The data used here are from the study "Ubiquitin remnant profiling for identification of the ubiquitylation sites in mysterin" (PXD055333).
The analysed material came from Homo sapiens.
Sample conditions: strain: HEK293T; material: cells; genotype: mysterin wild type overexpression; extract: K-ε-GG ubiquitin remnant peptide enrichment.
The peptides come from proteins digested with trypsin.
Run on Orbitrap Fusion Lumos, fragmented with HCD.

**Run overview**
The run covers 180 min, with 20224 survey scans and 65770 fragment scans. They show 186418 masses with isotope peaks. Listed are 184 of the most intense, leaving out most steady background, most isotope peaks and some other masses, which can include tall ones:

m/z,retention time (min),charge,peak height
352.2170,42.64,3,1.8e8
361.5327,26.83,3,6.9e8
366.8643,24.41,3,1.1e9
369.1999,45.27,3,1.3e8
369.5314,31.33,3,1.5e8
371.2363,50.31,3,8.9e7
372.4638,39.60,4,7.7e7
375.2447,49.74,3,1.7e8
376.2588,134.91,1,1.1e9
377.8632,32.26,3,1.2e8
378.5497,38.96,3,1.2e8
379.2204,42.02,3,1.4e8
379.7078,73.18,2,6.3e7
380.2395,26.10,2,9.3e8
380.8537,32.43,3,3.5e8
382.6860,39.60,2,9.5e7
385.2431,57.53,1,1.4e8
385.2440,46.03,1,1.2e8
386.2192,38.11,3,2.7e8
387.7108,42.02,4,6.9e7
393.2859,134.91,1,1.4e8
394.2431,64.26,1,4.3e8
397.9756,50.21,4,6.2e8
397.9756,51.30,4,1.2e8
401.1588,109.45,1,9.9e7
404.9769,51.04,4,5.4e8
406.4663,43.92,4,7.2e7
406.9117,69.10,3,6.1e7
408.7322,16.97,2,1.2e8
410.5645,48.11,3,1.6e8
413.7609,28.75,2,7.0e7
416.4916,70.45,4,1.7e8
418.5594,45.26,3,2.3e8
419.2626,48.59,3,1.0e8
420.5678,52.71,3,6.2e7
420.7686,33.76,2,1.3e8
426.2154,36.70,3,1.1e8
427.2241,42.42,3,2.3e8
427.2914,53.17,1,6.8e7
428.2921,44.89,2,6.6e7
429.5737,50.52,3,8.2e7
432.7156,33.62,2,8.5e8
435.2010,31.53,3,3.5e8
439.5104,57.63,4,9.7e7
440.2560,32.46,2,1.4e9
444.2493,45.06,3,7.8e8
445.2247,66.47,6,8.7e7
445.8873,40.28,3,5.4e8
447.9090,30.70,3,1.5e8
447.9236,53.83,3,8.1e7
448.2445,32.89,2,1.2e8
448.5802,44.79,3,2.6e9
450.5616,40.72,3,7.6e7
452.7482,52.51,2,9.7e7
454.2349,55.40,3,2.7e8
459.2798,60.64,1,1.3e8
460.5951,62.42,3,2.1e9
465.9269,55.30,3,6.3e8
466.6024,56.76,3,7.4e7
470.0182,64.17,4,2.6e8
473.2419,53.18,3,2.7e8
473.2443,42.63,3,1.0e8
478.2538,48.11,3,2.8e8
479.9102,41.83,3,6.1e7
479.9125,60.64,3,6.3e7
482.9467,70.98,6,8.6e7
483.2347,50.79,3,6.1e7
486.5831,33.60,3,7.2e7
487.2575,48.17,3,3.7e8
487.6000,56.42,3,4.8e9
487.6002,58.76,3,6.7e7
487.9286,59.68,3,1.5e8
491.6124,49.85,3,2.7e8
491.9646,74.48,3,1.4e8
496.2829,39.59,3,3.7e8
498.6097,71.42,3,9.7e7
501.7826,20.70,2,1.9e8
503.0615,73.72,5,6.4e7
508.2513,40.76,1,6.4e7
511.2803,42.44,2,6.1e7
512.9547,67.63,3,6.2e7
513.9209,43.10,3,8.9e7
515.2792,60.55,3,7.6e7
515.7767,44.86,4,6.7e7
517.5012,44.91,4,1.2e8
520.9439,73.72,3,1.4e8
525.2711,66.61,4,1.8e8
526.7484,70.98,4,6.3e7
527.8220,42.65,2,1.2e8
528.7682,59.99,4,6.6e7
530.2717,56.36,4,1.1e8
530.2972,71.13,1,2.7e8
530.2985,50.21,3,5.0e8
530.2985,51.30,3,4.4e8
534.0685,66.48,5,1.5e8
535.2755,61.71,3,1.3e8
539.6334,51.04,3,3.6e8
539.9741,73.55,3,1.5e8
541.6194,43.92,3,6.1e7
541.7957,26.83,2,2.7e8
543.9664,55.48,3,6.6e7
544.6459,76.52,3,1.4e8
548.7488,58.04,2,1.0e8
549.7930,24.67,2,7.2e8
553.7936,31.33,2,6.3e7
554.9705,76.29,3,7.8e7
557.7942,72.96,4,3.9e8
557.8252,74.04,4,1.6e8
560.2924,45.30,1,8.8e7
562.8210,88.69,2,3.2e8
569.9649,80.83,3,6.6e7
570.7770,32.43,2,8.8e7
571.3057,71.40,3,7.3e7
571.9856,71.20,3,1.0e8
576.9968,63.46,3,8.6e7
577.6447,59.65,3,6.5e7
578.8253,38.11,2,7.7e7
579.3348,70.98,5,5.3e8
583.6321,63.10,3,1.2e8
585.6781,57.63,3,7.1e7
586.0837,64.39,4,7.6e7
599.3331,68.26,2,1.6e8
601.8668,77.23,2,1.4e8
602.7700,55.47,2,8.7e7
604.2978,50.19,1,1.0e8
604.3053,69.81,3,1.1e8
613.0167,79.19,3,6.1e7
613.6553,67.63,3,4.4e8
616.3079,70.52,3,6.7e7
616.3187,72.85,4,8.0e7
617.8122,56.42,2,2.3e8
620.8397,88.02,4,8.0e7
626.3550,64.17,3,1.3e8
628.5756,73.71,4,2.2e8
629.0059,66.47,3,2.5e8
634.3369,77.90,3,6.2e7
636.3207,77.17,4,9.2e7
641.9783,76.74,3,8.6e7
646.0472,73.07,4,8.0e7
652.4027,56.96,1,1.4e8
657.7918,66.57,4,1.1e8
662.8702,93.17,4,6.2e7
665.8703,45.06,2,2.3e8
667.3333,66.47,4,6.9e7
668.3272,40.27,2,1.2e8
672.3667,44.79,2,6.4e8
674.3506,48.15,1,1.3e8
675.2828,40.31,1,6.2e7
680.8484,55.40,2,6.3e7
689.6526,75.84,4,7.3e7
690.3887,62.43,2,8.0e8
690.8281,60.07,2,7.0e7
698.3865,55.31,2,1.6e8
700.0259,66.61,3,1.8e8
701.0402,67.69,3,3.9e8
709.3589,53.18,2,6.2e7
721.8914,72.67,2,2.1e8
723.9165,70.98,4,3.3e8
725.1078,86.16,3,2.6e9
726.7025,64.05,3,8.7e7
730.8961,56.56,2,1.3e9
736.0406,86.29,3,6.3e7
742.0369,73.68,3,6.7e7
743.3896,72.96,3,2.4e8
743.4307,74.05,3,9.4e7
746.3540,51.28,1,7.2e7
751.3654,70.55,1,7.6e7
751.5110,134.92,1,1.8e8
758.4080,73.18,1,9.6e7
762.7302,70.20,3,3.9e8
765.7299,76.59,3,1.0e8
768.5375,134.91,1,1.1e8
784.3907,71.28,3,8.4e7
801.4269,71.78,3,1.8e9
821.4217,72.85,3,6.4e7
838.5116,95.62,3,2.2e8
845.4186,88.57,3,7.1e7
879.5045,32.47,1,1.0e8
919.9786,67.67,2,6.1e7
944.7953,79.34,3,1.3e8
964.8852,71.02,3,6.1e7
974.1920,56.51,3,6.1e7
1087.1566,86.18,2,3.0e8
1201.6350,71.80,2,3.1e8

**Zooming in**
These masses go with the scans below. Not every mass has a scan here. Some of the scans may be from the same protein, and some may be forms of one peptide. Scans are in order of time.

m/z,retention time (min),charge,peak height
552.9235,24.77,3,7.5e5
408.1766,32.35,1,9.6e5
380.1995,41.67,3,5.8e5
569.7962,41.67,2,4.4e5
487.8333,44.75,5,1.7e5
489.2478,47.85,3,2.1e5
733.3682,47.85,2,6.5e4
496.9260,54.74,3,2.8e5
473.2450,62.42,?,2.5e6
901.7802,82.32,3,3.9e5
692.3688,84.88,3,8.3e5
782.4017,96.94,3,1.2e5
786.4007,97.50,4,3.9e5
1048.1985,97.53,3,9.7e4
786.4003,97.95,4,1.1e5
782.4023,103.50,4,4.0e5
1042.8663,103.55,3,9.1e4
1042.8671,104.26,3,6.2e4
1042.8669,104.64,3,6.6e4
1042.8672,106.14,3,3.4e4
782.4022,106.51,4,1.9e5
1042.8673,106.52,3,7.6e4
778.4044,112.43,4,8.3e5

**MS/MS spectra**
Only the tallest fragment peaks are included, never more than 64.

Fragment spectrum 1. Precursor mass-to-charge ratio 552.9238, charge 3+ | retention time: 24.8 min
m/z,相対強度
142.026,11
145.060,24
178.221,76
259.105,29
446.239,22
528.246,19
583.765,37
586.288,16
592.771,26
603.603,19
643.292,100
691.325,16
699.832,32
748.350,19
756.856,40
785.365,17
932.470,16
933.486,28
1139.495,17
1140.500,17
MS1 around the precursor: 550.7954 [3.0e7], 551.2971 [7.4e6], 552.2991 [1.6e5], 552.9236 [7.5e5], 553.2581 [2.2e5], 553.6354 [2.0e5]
Suggested sequence: SGNLTEDDK[+114.0429]HNNAK (0.70) / SGNLTEDDKHNNAK[+114.0429] (0.30)
From: Plastin-3 (PLS3, P13797)
Fragment assignments, taking the likeliest candidate: 145.060 b(2), 259.105 b(3), 446.239 y(4), 528.246 y(8)^2+, 583.765 y(9)-H2O^2+, 592.771 y(9)^2+, 643.292 y(10)^2+, 691.325 y(11)-NH3^2+, 699.832 y(11)^2+, 748.350 y(12)-NH3^2+, 756.856 y(12)^2+, 785.365 y(13)^2+

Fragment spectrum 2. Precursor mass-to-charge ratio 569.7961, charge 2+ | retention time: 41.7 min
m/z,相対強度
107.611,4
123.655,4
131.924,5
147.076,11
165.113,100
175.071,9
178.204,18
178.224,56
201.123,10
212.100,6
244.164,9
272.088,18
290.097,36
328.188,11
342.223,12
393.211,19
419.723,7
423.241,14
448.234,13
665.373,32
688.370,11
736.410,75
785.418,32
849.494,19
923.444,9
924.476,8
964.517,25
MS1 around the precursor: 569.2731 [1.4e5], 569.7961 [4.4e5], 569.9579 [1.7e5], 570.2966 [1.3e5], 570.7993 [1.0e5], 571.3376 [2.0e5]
Suggested sequence: SSDIAK[+114.0429]TFR (0.99)
From: Plastin-3 (PLS3, P13797)
Fragment assignments: 147.076 a(2), 175.071 b(2), 272.088 b(3)-H2O, 290.097 b(3), 665.373 y(4), 736.410 y(5), 849.494 y(6), 964.517 y(7)

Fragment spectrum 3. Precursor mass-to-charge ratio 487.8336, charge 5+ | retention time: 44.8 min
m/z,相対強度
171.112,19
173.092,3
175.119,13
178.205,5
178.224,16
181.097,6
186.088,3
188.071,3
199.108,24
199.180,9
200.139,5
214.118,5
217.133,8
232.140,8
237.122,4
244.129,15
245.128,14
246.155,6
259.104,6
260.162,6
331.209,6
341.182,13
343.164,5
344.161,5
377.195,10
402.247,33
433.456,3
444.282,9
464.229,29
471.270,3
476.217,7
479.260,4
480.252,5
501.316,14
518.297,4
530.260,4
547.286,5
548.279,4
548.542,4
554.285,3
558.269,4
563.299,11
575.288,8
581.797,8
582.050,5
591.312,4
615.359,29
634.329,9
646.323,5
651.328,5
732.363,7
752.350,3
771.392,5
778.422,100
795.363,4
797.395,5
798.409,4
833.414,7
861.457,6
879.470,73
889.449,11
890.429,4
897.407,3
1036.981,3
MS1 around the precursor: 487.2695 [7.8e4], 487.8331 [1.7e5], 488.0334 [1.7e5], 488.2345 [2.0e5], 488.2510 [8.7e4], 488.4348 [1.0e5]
Suggested sequence: SGNLTEDDK[+114.0429]HNNAKYAVSMAR (0.60) / SGNLTEDDKHNNAK[+114.0429]YAVSMAR (0.30)
From: Plastin-3 (PLS3, P13797)
Fragment assignments, taking the likeliest candidate: 175.119 y(1), 246.155 y(2), 259.104 b(3), 377.195 y(3), 464.229 y(4), 563.299 y(5), 634.329 y(6), 797.395 y(7)

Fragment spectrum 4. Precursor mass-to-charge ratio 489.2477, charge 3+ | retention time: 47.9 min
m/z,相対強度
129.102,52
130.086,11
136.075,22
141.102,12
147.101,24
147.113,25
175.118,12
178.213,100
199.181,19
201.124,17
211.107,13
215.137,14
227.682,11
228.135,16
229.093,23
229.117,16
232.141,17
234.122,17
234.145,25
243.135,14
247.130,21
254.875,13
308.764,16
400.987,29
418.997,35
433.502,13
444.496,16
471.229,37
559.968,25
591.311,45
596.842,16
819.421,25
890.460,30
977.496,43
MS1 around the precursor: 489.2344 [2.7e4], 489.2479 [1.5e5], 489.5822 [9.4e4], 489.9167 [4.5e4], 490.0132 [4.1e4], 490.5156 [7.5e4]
Suggested sequence: INNFSADIK[+114.0429]DSK (0.99)
From: Plastin-3 (PLS3, P13797)
Fragment assignments: 129.102 y(1)-H2O, 130.086 y(1)-NH3, 147.113 y(1), 211.107 b(2)-NH3, 228.135 b(2), 234.145 y(2), 591.311 y(4), 819.421 y(6), 890.460 y(7), 977.496 y(8)

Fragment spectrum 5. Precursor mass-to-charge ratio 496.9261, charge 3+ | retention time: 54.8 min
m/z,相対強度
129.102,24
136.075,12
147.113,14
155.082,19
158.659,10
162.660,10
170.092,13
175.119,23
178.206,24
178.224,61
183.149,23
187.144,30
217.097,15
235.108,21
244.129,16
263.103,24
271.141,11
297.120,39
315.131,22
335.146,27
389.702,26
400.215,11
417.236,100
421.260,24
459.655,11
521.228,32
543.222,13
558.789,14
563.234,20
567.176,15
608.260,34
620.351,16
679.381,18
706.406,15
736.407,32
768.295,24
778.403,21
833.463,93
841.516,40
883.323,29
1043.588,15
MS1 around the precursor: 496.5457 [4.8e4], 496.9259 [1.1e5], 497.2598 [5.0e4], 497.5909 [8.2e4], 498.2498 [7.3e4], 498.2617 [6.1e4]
Suggested sequence: EANMPLPGYK[+114.0429]VR (0.99)
From: Plastin-3 (PLS3, P13797)
Fragment assignments: 136.075 Imm-Y, 175.119 y(1), 297.120 b(3)-H2O, 315.131 b(3), 417.236 y(6)^2+, 543.222 b(5), 679.381 y(4), 736.407 y(5), 833.463 y(6), 1043.588 y(8)

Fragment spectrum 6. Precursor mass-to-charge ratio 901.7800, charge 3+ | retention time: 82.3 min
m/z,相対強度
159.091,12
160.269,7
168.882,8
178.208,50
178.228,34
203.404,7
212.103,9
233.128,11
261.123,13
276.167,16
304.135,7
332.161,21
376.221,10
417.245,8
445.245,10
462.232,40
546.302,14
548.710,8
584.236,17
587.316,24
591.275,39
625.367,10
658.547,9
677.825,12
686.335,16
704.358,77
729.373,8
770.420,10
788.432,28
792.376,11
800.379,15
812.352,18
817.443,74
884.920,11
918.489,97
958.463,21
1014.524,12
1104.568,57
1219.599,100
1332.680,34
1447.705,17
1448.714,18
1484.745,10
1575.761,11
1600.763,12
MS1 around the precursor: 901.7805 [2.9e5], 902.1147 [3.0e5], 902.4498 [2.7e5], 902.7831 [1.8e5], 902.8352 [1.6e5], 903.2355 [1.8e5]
Suggested sequence: YPALTK[+114.0429]PENQDIDWTLLEGETR (0.99)
From: Plastin-3 (PLS3, P13797)
Fragment assignments: 159.091 Imm-W, 233.128 a(2), 261.123 b(2), 276.167 y(2), 332.161 b(3), 445.245 b(4), 462.232 y(4), 584.236 int(PENQD), 591.275 y(5), 625.367 int(PALTK[+114.0429]), 677.825 b(11)-NH3^2+, 686.335 b(11)^2+, 704.358 y(6), 770.420 b(6)-H2O, 788.432 b(6), 800.379 b(13)^2+, 817.443 y(7), 884.920 b(14)-NH3^2+, 918.489 y(8), 958.463 y(16)^2+, 1014.524 b(8), 1104.568 y(9), 1219.599 y(10), 1332.680 y(11), 1447.705 y(12), 1448.714 y(12) iso1, 1484.745 b(12), 1575.761 y(13)

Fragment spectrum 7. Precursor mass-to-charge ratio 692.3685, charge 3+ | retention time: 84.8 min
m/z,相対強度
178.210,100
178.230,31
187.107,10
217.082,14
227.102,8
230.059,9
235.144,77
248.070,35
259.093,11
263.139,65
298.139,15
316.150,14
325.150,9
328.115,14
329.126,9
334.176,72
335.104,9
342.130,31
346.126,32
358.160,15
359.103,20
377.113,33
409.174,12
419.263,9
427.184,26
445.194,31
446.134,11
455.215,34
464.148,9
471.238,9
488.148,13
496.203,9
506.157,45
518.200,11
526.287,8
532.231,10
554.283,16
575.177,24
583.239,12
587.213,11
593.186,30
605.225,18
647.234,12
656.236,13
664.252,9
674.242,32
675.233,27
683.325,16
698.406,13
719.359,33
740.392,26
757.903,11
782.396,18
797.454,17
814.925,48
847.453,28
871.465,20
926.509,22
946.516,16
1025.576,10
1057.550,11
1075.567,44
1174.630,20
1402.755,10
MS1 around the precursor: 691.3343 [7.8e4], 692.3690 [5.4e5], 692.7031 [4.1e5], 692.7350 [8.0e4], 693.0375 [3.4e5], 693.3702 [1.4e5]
Suggested sequence: VYALPEDLVEVKPK[+114.0429]MVM (0.98)
From: Plastin-3 (PLS3, P13797)
Fragment assignments: 235.144 a(2), 263.139 b(2), 334.176 b(3), 342.130 int(PED), 358.160 int(EDL), 455.215 int(LPED), 471.238 int(PK[+114.0429]M), 554.283 int(PEDLV), 683.325 int(PEDLVE), 719.359 y(5), 814.925 y(13)^2+, 847.453 y(6), 871.465 y(14)^2+, 946.516 y(7), 1057.550 y(8)-H2O, 1075.567 y(8), 1174.630 y(9), 1402.755 y(11)

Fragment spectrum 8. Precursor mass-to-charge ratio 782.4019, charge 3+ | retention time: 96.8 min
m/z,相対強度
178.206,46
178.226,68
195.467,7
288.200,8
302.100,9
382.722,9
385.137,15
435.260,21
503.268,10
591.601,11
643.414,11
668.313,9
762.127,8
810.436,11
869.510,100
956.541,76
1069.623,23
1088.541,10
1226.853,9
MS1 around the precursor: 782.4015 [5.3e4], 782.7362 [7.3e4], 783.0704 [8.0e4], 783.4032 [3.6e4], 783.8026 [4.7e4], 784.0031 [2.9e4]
Suggested sequence: DGETLEELM[+15.9949]K[+114.0429]LSPEELLLR (0.90)
From: Plastin-3 (PLS3, P13797)
Fragment assignments: 288.200 y(2), 302.100 b(3), 385.137 b(4)-H2O, 435.260 y(7)^2+, 503.268 int(LM[+15.9949]K[+114.0429]), 643.414 y(5), 869.510 y(7), 956.541 y(8), 1069.623 y(9)

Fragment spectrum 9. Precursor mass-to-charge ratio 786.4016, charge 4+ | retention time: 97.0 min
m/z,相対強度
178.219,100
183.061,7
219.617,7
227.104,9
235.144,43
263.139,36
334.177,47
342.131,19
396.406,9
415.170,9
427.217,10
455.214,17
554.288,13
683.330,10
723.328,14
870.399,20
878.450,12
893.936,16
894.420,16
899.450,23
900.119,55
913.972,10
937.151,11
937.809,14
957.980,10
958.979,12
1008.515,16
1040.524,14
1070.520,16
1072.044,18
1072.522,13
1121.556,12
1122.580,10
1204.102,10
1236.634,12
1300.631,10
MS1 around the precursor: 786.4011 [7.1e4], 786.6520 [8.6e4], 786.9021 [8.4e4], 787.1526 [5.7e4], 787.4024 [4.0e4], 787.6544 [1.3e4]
Suggested sequence: VYALPEDLVEVKPK[+114.0429]M[+15.9949]VMTVFAC[+57.0215]LM[+15.9949]GR (0.60) / VYALPEDLVEVKPK[+114.0429]MVM[+15.9949]TVFAC[+57.0215]LM[+15.9949]GR (0.20) / VYALPEDLVEVK[+114.0429]PKM[+15.9949]VMTVFAC[+57.0215]LM[+15.9949]GR (0.05)
From: Plastin-3 (PLS3, P13797)
Fragment assignments, taking the likeliest candidate: 227.104 int(PE), 235.144 a(2), 263.139 b(2), 334.177 b(3), 342.131 int(PED), 455.214 int(LPED), 554.288 int(PEDLV), 683.330 int(PEDLVE), 723.328 y(6), 870.399 y(7), 893.936 y(14)^2+, 899.450 y(22)^3+, 937.151 y(23)^3+, 957.980 y(15)^2+, 1070.520 y(9), 1072.044 y(17)^2+, 1121.556 y(18)^2+, 1236.634 y(11)-CH4SO, 1300.631 y(11)

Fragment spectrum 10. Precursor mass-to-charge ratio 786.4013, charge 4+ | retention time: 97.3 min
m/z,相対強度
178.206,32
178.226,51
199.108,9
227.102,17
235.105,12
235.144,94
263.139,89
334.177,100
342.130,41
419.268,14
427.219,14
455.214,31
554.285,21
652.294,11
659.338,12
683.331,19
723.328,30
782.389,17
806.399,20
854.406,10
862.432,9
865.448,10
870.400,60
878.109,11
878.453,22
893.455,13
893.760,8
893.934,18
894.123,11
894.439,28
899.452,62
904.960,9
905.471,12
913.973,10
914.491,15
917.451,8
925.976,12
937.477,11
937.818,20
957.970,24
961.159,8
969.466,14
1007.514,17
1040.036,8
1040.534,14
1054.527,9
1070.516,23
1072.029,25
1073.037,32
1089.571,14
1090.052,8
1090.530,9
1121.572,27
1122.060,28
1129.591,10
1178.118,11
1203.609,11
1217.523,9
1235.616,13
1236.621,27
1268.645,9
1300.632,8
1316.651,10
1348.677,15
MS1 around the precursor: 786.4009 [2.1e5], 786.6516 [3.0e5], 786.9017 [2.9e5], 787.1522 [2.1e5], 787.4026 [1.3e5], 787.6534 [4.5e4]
Compared with scan 7, this peptide measures about 1067.49 Da heavier. Recurring here: that scan's b(2) and b(3). Shifted by that mass, divided by the ion's charge: scan 7's y(13)^2+ to 1348.677 (y(22)^2+ here).
Suggested sequence: VYALPEDLVEVKPK[+114.0429]M[+15.9949]VMTVFAC[+57.0215]LM[+15.9949]GR (0.75) / VYALPEDLVEVKPK[+114.0429]MVM[+15.9949]TVFAC[+57.0215]LM[+15.9949]GR (0.15) / VYALPEDLVEVK[+114.0429]PKM[+15.9949]VMTVFAC[+57.0215]LM[+15.9949]GR (0.05)
From: Plastin-3 (PLS3, P13797)
Fragment assignments, taking the likeliest candidate: 199.108 int(PE-CO), 227.102 int(PE), 235.144 a(2), 263.139 b(2), 334.177 b(3), 342.130 int(PED), 455.214 int(LPED), 554.285 int(PEDLV), 652.294 y(5), 683.331 int(PEDLVE), 723.328 y(6), 806.399 y(7)-CH4SO, 870.400 y(7), 893.934 y(14)^2+, 894.439 y(14)^2+ iso1, 899.452 y(22)^3+, 905.471 y(8)-CH4SO, 925.976 y(15)-CH4SO^2+, 957.970 y(15)^2+, 969.466 y(8), 1007.514 y(16)^2+, 1040.036 y(17)-CH4SO^2+, 1040.534 y(17)-CH4SO^2+ iso1, 1070.516 y(9), 1072.029 y(17)^2+, 1089.571 y(18)-CH4SO^2+, 1121.572 y(18)^2+, 1129.591 b(10), 1178.118 y(19)^2+, 1235.616 y(20)^2+, 1236.621 y(11)-CH4SO, 1300.632 y(11), 1348.677 y(22)^2+

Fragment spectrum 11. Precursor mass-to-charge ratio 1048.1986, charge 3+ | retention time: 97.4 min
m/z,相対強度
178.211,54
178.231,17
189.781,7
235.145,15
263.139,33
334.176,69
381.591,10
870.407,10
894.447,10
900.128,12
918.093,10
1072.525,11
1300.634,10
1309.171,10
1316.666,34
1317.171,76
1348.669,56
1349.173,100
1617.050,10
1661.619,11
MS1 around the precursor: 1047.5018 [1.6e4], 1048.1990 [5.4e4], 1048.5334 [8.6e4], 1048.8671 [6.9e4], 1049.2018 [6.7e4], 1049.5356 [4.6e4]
Suggested sequence: VYALPEDLVEVKPK[+114.0429]M[+15.9949]VMTVFAC[+57.0215]LM[+15.9949]GR (0.20) / VYALPEDLVEVK[+114.0429]PKMVM[+15.9949]TVFAC[+57.0215]LM[+15.9949]GR (0.15) / VYALPEDLVEVK[+114.0429]PKM[+15.9949]VMTVFAC[+57.0215]LM[+15.9949]GR (0.15) / VYALPEDLVEVK[+114.0429]PKM[+15.9949]VM[+15.9949]TVFAC[+57.0215]LMGR (0.05)
From: Plastin-3 (PLS3, P13797), if the peptide is right
Fragment assignments, taking the likeliest candidate: 235.145 a(2), 263.139 b(2), 334.176 b(3), 1300.634 y(11), 1316.666 y(22)-CH4SO^2+, 1317.171 b(22)-H2O^2+, 1348.669 y(22)^2+, 1349.173 y(22)^2+ iso1

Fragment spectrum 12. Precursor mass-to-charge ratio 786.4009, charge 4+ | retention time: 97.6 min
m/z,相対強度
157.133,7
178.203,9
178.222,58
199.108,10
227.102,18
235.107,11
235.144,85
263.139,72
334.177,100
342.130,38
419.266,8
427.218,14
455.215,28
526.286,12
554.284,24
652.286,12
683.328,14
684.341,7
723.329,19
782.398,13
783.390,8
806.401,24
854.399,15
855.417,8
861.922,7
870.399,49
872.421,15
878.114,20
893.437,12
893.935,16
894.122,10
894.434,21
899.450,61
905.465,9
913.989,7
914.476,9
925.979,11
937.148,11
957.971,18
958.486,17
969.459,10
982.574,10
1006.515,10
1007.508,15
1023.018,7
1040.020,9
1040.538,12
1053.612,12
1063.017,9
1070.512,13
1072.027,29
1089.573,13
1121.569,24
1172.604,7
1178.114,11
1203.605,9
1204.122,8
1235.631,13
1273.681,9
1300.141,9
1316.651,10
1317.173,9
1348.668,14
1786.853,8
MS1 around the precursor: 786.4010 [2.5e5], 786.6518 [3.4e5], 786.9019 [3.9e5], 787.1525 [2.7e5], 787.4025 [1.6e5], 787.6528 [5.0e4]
Compared with scan 7, the neutral mass is about 1067.49 Da heavier. Recurring here: scan 7's b(2) and b(3). Moved by the same mass, divided by the ion's charge: scan 7's y(5) to 1786.853 (y(14) here), y(13)^2+ to 1348.668 (y(22)^2+ here).
Suggested sequence: VYALPEDLVEVKPK[+114.0429]MVM[+15.9949]TVFAC[+57.0215]LM[+15.9949]GR (0.85) / VYALPEDLVEVKPK[+114.0429]M[+15.9949]VMTVFAC[+57.0215]LM[+15.9949]GR (0.10)
From: Plastin-3 (PLS3, P13797)
Fragment assignments, taking the likeliest candidate: 199.108 int(PE-CO), 227.102 int(PE), 235.107 int(YA), 235.144 a(2), 263.139 b(2), 334.177 b(3), 342.130 int(PED), 455.215 int(LPED), 554.284 int(PEDLV), 652.286 y(5), 683.328 int(PEDLVE), 723.329 y(6), 806.401 y(7)-CH4SO, 870.399 y(7), 893.935 y(14)^2+, 894.434 y(14)^2+ iso1, 899.450 y(22)^3+, 905.465 b(15)-NH3^2+, 913.989 b(15)^2+, 925.979 y(15)-CH4SO^2+, 937.148 y(23)^3+, 957.971 y(15)^2+, 969.459 y(8), 1006.515 y(9)-CH4SO, 1007.508 y(16)^2+, 1063.017 y(17)-H2O^2+, 1070.512 y(9), 1072.027 y(17)^2+, 1089.573 y(18)-CH4SO^2+, 1121.569 y(18)^2+, 1178.114 y(19)^2+, 1235.631 y(20)^2+, 1300.141 y(21)^2+, 1317.173 b(22)-H2O^2+, 1348.668 y(22)^2+, 1786.853 y(14)

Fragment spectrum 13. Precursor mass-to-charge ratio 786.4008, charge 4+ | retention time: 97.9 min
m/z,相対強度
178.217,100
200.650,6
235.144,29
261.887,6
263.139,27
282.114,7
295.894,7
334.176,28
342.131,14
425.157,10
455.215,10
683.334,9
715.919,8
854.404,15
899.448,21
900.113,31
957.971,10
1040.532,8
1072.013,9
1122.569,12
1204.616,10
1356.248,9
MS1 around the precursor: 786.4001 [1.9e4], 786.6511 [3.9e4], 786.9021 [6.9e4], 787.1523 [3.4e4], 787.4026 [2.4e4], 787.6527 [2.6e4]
Suggested sequence: VYALPEDLVEVK[+114.0429]PKM[+15.9949]VM[+15.9949]TVFAC[+57.0215]LMGR (0.35) / VYALPEDLVEVKPK[+114.0429]M[+15.9949]VM[+15.9949]TVFAC[+57.0215]LMGR (0.25)
From: Plastin-3 (PLS3, P13797), if the peptide is right
Fragment assignments, taking the likeliest candidate: 235.144 a(2), 263.139 b(2), 334.176 b(3), 342.131 int(PED), 455.215 int(LPED), 854.404 y(7), 899.448 y(22)^3+, 957.971 y(15)^2+

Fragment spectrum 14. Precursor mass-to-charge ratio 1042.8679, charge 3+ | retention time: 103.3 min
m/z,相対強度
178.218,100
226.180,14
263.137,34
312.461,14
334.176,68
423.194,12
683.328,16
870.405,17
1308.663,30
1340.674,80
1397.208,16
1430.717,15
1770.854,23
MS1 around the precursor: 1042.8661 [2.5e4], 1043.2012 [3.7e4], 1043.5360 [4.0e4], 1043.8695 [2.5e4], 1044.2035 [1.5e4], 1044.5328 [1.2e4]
Suggested sequence: VYALPEDLVEVKPK[+114.0429]MVMTVFAC[+57.0215]LM[+15.9949]GR (0.40) / VYALPEDLVEVKPK[+114.0429]MVM[+15.9949]TVFAC[+57.0215]LMGR (0.10) / VYALPEDLVEVKPK[+114.0429]M[+15.9949]VMTVFAC[+57.0215]LMGR (0.05)
From: Plastin-3 (PLS3, P13797), if the peptide is right
Fragment assignments, taking the likeliest candidate: 263.137 b(2), 334.176 b(3), 683.328 int(PEDLVE), 870.405 y(7), 1308.663 y(22)-CH4SO^2+, 1340.674 y(22)^2+, 1397.208 y(23)^2+, 1770.854 y(14)

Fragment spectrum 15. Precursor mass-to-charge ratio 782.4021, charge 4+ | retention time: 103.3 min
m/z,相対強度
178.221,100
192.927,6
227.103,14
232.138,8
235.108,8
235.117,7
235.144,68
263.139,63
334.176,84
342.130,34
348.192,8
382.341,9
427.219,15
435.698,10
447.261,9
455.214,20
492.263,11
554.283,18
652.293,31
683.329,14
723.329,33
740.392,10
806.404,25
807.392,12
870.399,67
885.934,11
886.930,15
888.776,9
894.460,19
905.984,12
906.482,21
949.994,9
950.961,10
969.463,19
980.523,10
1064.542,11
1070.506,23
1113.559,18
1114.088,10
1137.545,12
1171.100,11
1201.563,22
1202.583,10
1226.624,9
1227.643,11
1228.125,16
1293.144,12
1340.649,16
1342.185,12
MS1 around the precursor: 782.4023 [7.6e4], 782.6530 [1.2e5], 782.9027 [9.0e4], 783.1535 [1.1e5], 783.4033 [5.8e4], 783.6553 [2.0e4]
Relative to scan 12, the neutral mass is about 16.00 Da lighter. Shared peaks include scan 12's b(2), b(3), y(5), y(6), y(7), y(8) and y(9). Moved by the same mass, divided by the ion's charge: scan 12's y(14)^2+ to 885.934, y(15)^2+ to 949.994, y(18)^2+ to 1113.559, y(20)^2+ to 1227.643, y(22)^2+ to 1340.649.
Suggested sequence: VYALPEDLVEVKPK[+114.0429]MVMTVFAC[+57.0215]LM[+15.9949]GR (0.90) / VYALPEDLVEVK[+114.0429]PKMVMTVFAC[+57.0215]LM[+15.9949]GR (0.10)
From: Plastin-3 (PLS3, P13797)
Fragment assignments, taking the likeliest candidate: 227.103 int(PE), 232.138 y(2), 235.108 int(YA), 235.144 a(2), 263.139 b(2), 334.176 b(3), 342.130 int(PED), 348.192 int(YAL), 435.698 y(7)^2+, 447.261 b(4), 455.214 int(LPED), 492.263 y(4), 554.283 int(PEDLV), 652.293 y(5), 683.329 int(PEDLVE), 723.329 y(6), 806.404 y(7)-CH4SO, 870.399 y(7), 885.934 y(14)^2+, 949.994 y(15)^2+, 969.463 y(8), 1070.506 y(9), 1113.559 y(18)^2+, 1201.563 y(10), 1227.643 y(20)^2+, 1340.649 y(22)^2+

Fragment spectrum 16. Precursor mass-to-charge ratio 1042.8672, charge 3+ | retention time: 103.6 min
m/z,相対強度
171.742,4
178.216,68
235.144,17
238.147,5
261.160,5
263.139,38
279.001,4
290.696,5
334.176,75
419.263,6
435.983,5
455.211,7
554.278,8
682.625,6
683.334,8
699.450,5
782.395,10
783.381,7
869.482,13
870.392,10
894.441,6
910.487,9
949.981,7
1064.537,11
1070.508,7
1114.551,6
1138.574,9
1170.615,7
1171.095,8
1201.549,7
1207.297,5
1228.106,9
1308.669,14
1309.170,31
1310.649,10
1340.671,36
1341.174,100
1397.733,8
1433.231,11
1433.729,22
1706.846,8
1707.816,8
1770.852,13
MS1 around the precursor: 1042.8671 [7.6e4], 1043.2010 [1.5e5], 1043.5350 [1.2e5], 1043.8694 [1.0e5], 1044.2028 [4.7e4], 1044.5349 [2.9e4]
The same neutral mass as scan 15, at another charge and at about the same time. Shared peaks include scan 15's b(2), b(3), y(7), y(9), y(10), y(15)^2+ and y(22)^2+.
Suggested sequence: VYALPEDLVEVKPK[+114.0429]MVMTVFAC[+57.0215]LM[+15.9949]GR (0.85)
From: Plastin-3 (PLS3, P13797)
Fragment assignments: 235.144 a(2), 263.139 b(2), 334.176 b(3), 455.211 int(LPED), 554.278 int(PEDLV), 870.392 y(7), 949.981 y(15)^2+, 1070.508 y(9), 1201.549 y(10), 1308.669 y(22)-CH4SO^2+, 1309.170 b(22)-H2O^2+, 1340.671 y(22)^2+, 1341.174 y(22)^2+ iso1, 1706.846 y(14)-CH4SO, 1770.852 y(14)

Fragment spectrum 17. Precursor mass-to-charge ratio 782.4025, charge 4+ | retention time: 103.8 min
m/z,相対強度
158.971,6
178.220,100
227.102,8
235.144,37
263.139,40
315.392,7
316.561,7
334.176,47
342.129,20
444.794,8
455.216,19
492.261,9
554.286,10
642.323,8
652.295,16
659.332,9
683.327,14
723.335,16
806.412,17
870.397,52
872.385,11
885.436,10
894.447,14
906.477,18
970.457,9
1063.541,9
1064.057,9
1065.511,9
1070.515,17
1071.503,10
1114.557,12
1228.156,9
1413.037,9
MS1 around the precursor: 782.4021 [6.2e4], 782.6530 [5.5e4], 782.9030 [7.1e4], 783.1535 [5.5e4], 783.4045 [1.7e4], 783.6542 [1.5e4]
The same neutral mass as scan 16, at another charge and at about the same time. Recurring here: that scan's b(2), b(3), y(7) and y(9).
Suggested sequence: VYALPEDLVEVKPK[+114.0429]MVMTVFAC[+57.0215]LM[+15.9949]GR (0.55) / VYALPEDLVEVK[+114.0429]PKMVMTVFAC[+57.0215]LM[+15.9949]GR (0.35)
From: Plastin-3 (PLS3, P13797)
Fragment assignments, taking the likeliest candidate: 235.144 a(2), 263.139 b(2), 334.176 b(3), 342.129 int(PED), 455.216 int(LPED), 492.261 y(4), 554.286 int(PEDLV), 652.295 y(5), 659.332 y(6)-CH4SO, 683.327 int(PEDLVE), 723.335 y(6), 870.397 y(7), 1070.515 y(9)

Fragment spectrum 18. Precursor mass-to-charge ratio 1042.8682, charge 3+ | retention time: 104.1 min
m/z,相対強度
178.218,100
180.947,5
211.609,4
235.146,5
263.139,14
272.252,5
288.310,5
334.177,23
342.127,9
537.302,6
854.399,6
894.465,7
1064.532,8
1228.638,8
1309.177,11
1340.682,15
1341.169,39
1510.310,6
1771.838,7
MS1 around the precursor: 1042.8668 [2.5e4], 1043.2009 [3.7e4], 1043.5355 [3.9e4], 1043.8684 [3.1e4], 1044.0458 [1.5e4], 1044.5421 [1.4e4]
Suggested sequence: VYALPEDLVEVK[+114.0429]PKMVM[+15.9949]TVFAC[+57.0215]LMGR (0.25) / VYALPEDLVEVKPK[+114.0429]M[+15.9949]VMTVFAC[+57.0215]LMGR (0.20) / VYALPEDLVEVK[+114.0429]PKM[+15.9949]VMTVFAC[+57.0215]LMGR (0.15)
From: Plastin-3 (PLS3, P13797), if the peptide is right
Fragment assignments, taking the likeliest candidate: 235.146 a(2), 263.139 b(2), 334.177 b(3), 342.127 int(PED), 854.399 y(7), 1228.638 b(11), 1340.682 y(22)^2+

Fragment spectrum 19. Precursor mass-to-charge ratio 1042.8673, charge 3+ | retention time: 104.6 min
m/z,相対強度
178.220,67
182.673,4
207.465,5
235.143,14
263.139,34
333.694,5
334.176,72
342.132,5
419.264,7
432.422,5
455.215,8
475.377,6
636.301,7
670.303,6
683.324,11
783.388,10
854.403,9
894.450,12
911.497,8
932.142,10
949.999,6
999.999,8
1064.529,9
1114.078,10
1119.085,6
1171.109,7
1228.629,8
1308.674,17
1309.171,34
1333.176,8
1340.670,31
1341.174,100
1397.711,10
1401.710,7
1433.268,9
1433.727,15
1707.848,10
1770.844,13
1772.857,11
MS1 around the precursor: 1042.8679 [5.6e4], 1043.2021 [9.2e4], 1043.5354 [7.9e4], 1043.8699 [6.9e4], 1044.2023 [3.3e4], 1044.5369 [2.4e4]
Same precursor as scan 16. A modification may sit on another residue here, which would move the fragments between the two sites. The peaks in common include scan 16's b(2), b(3), y(14) and y(22)^2+.
Suggested sequence: VYALPEDLVEVKPK[+114.0429]MVM[+15.9949]TVFAC[+57.0215]LMGR (0.60) / VYALPEDLVEVKPK[+114.0429]M[+15.9949]VMTVFAC[+57.0215]LMGR (0.30)
From: Plastin-3 (PLS3, P13797)
Fragment assignments, taking the likeliest candidate: 235.143 a(2), 263.139 b(2), 334.176 b(3), 342.132 int(PED), 455.215 int(LPED), 636.301 y(5), 683.324 int(PEDLVE), 854.403 y(7), 1228.629 b(11), 1308.674 y(22)-CH4SO^2+, 1309.171 y(22)-CH4SO^2+ iso1, 1340.670 y(22)^2+, 1770.844 y(14)

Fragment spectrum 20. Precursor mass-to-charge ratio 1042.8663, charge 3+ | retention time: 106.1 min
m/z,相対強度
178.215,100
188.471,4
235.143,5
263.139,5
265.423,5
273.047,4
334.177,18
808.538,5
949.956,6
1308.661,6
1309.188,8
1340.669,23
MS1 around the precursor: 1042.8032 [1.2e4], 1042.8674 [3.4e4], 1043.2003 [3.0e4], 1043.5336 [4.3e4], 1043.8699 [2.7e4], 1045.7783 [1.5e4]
Suggested sequence: VYALPEDLVEVKPK[+114.0429]M[+15.9949]VMTVFAC[+57.0215]LMGR (0.15) / VYALPEDLVEVK[+114.0429]PKMVM[+15.9949]TVFAC[+57.0215]LMGR (0.15) / VYALPEDLVEVK[+114.0429]PKM[+15.9949]VMTVFAC[+57.0215]LMGR (0.15) / VYALPEDLVEVK[+114.0429]PKMVMTVFAC[+57.0215]LM[+15.9949]GR (0.10)
From: Plastin-3 (PLS3, P13797), if the peptide is right
Fragment assignments, taking the likeliest candidate: 235.143 a(2), 263.139 b(2), 334.177 b(3), 1340.669 y(22)^2+

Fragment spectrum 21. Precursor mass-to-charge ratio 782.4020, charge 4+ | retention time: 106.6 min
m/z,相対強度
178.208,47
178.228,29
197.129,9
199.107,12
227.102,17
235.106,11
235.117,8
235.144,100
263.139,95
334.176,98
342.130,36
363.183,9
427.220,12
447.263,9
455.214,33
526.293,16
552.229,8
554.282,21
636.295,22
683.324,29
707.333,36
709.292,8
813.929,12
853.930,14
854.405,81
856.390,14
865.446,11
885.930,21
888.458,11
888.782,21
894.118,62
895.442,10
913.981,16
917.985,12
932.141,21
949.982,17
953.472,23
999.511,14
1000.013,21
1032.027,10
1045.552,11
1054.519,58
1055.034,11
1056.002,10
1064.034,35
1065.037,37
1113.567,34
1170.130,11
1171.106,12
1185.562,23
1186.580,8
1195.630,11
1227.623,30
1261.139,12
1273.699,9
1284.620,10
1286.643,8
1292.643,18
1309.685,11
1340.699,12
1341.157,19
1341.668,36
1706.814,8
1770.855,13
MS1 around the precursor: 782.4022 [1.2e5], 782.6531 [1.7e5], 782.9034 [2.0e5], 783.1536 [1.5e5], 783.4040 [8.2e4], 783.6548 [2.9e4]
Same precursor as scan 15, but 3 min later. A modification may sit on another residue here, which would move the fragments between the two sites. Recurring here: scan 15's b(2), b(3), b(4), y(14)^2+, y(15)^2+, y(18)^2+ and y(20)^2+.
Suggested sequence: VYALPEDLVEVKPK[+114.0429]M[+15.9949]VMTVFAC[+57.0215]LMGR (0.95)
From: Plastin-3 (PLS3, P13797)
Fragment assignments: 199.107 int(PE-CO), 227.102 int(PE), 235.106 int(YA), 235.144 a(2), 263.139 b(2), 334.176 b(3), 342.130 int(PED), 363.183 y(3), 447.263 b(4), 455.214 int(LPED), 554.282 int(PEDLV), 636.295 y(5), 683.324 int(PEDLVE), 707.333 y(6), 853.930 y(14)-CH4SO^2+, 854.405 y(7), 885.930 y(14)^2+, 894.118 y(22)^3+, 917.985 y(15)-CH4SO^2+, 949.982 y(15)^2+, 953.472 y(8), 999.511 y(16)^2+, 1000.013 y(16)^2+ iso1, 1054.519 y(9), 1055.034 y(17)-H2O^2+, 1064.034 y(17)^2+, 1113.567 y(18)^2+, 1185.562 y(10), 1195.630 y(20)-CH4SO^2+, 1227.623 y(20)^2+, 1284.620 y(11), 1770.855 y(14)

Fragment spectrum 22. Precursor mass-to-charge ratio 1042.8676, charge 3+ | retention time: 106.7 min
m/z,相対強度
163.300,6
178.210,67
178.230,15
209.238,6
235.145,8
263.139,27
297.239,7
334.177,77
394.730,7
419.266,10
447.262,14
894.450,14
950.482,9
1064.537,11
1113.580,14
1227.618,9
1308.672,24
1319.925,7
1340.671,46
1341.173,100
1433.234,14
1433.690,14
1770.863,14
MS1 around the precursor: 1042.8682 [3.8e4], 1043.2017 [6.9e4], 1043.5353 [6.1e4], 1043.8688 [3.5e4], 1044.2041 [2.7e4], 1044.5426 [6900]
Suggested sequence: VYALPEDLVEVKPK[+114.0429]MVM[+15.9949]TVFAC[+57.0215]LMGR (0.35) / VYALPEDLVEVKPK[+114.0429]M[+15.9949]VMTVFAC[+57.0215]LMGR (0.15) / VYALPEDLVEVKPK[+114.0429]MVMTVFAC[+57.0215]LM[+15.9949]GR (0.05)
From: Plastin-3 (PLS3, P13797), if the peptide is right
Fragment assignments, taking the likeliest candidate: 235.145 a(2), 263.139 b(2), 334.177 b(3), 419.266 a(4), 447.262 b(4), 1113.580 y(18)^2+, 1227.618 y(20)^2+, 1308.672 y(22)-CH4SO^2+, 1340.671 y(22)^2+, 1341.173 y(22)^2+ iso1, 1770.863 y(14)

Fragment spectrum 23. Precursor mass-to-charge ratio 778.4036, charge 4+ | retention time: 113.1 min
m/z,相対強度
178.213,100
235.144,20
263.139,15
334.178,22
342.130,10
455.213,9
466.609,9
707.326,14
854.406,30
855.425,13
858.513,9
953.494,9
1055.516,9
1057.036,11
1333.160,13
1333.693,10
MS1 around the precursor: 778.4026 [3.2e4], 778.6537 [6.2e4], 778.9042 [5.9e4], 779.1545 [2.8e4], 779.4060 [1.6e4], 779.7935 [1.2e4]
Suggested sequence: VYALPEDLVEVKPK[+114.0429]MVMTVFAC[+57.0215]LMGR (0.35) / VYALPEDLVEVK[+114.0429]PKMVMTVFAC[+57.0215]LMGR (0.25)
From: Plastin-3 (PLS3, P13797), if the peptide is right
Fragment assignments, taking the likeliest candidate: 235.144 a(2), 263.139 b(2), 334.178 b(3), 342.130 int(PED), 455.213 int(LPED), 707.326 y(6), 854.406 y(7)

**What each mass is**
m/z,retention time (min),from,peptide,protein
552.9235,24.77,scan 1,SGNLTEDDK[+114.0429]HNNAK (site uncertain),PLS3
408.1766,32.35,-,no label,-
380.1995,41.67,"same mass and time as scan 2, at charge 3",SSDIAK[+114.0429]TFR,PLS3
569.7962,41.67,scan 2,SSDIAK[+114.0429]TFR,PLS3
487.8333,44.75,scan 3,SGNLTEDDK[+114.0429]HNNAKYAVSMAR (site uncertain),PLS3
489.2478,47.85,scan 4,INNFSADIK[+114.0429]DSK,PLS3
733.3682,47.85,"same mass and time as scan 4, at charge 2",INNFSADIK[+114.0429]DSK,PLS3
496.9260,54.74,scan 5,EANMPLPGYK[+114.0429]VR,PLS3
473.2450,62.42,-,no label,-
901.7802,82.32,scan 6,YPALTK[+114.0429]PENQDIDWTLLEGETR,PLS3
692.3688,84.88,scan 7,VYALPEDLVEVKPK[+114.0429]MVM,PLS3
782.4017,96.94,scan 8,DGETLEELM[+15.9949]K[+114.0429]LSPEELLLR,PLS3
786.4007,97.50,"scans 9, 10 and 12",VYALPEDLVEVKPK[+114.0429]MVM[+15.9949]TVFAC[+57.0215]LM[+15.9949]GR (site uncertain),PLS3
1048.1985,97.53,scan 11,VYALPEDLVEVKPK[+114.0429]M[+15.9949]VMTVFAC[+57.0215]LM[+15.9949]GR (only a guess),"PLS3, if the peptide is right"
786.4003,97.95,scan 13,VYALPEDLVEVK[+114.0429]PKM[+15.9949]VM[+15.9949]TVFAC[+57.0215]LMGR (only a guess),"PLS3, if the peptide is right"
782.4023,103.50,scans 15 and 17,VYALPEDLVEVKPK[+114.0429]MVMTVFAC[+57.0215]LM[+15.9949]GR (site uncertain),PLS3
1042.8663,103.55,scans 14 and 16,VYALPEDLVEVKPK[+114.0429]MVMTVFAC[+57.0215]LM[+15.9949]GR,PLS3
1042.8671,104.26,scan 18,VYALPEDLVEVK[+114.0429]PKMVM[+15.9949]TVFAC[+57.0215]LMGR (only a guess),"PLS3, if the peptide is right"
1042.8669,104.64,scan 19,VYALPEDLVEVKPK[+114.0429]MVM[+15.9949]TVFAC[+57.0215]LMGR (site uncertain),PLS3
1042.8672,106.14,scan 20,VYALPEDLVEVKPK[+114.0429]M[+15.9949]VMTVFAC[+57.0215]LMGR (only a guess),"PLS3, if the peptide is right"
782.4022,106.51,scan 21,VYALPEDLVEVKPK[+114.0429]M[+15.9949]VMTVFAC[+57.0215]LMGR,PLS3
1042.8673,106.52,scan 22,VYALPEDLVEVKPK[+114.0429]MVM[+15.9949]TVFAC[+57.0215]LMGR (only a guess),"PLS3, if the peptide is right"
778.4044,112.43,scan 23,VYALPEDLVEVKPK[+114.0429]MVMTVFAC[+57.0215]LMGR (only a guess),"PLS3, if the peptide is right"

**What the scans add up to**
- Scans 1, 2, 3, 4, 5, 6, 7, 8, 9, 10, 12, 15, 16, 17, 19 and 21: 9 peptides of Plastin-3 (PLS3, P13797). These scans cover residues 43-54, 86-94, 257-275, 289-300, 377-398, 574-594 and 600-625 of its 630 residues. Scans 11, 13, 14, 18, 20, 22 and 23 may belong here too.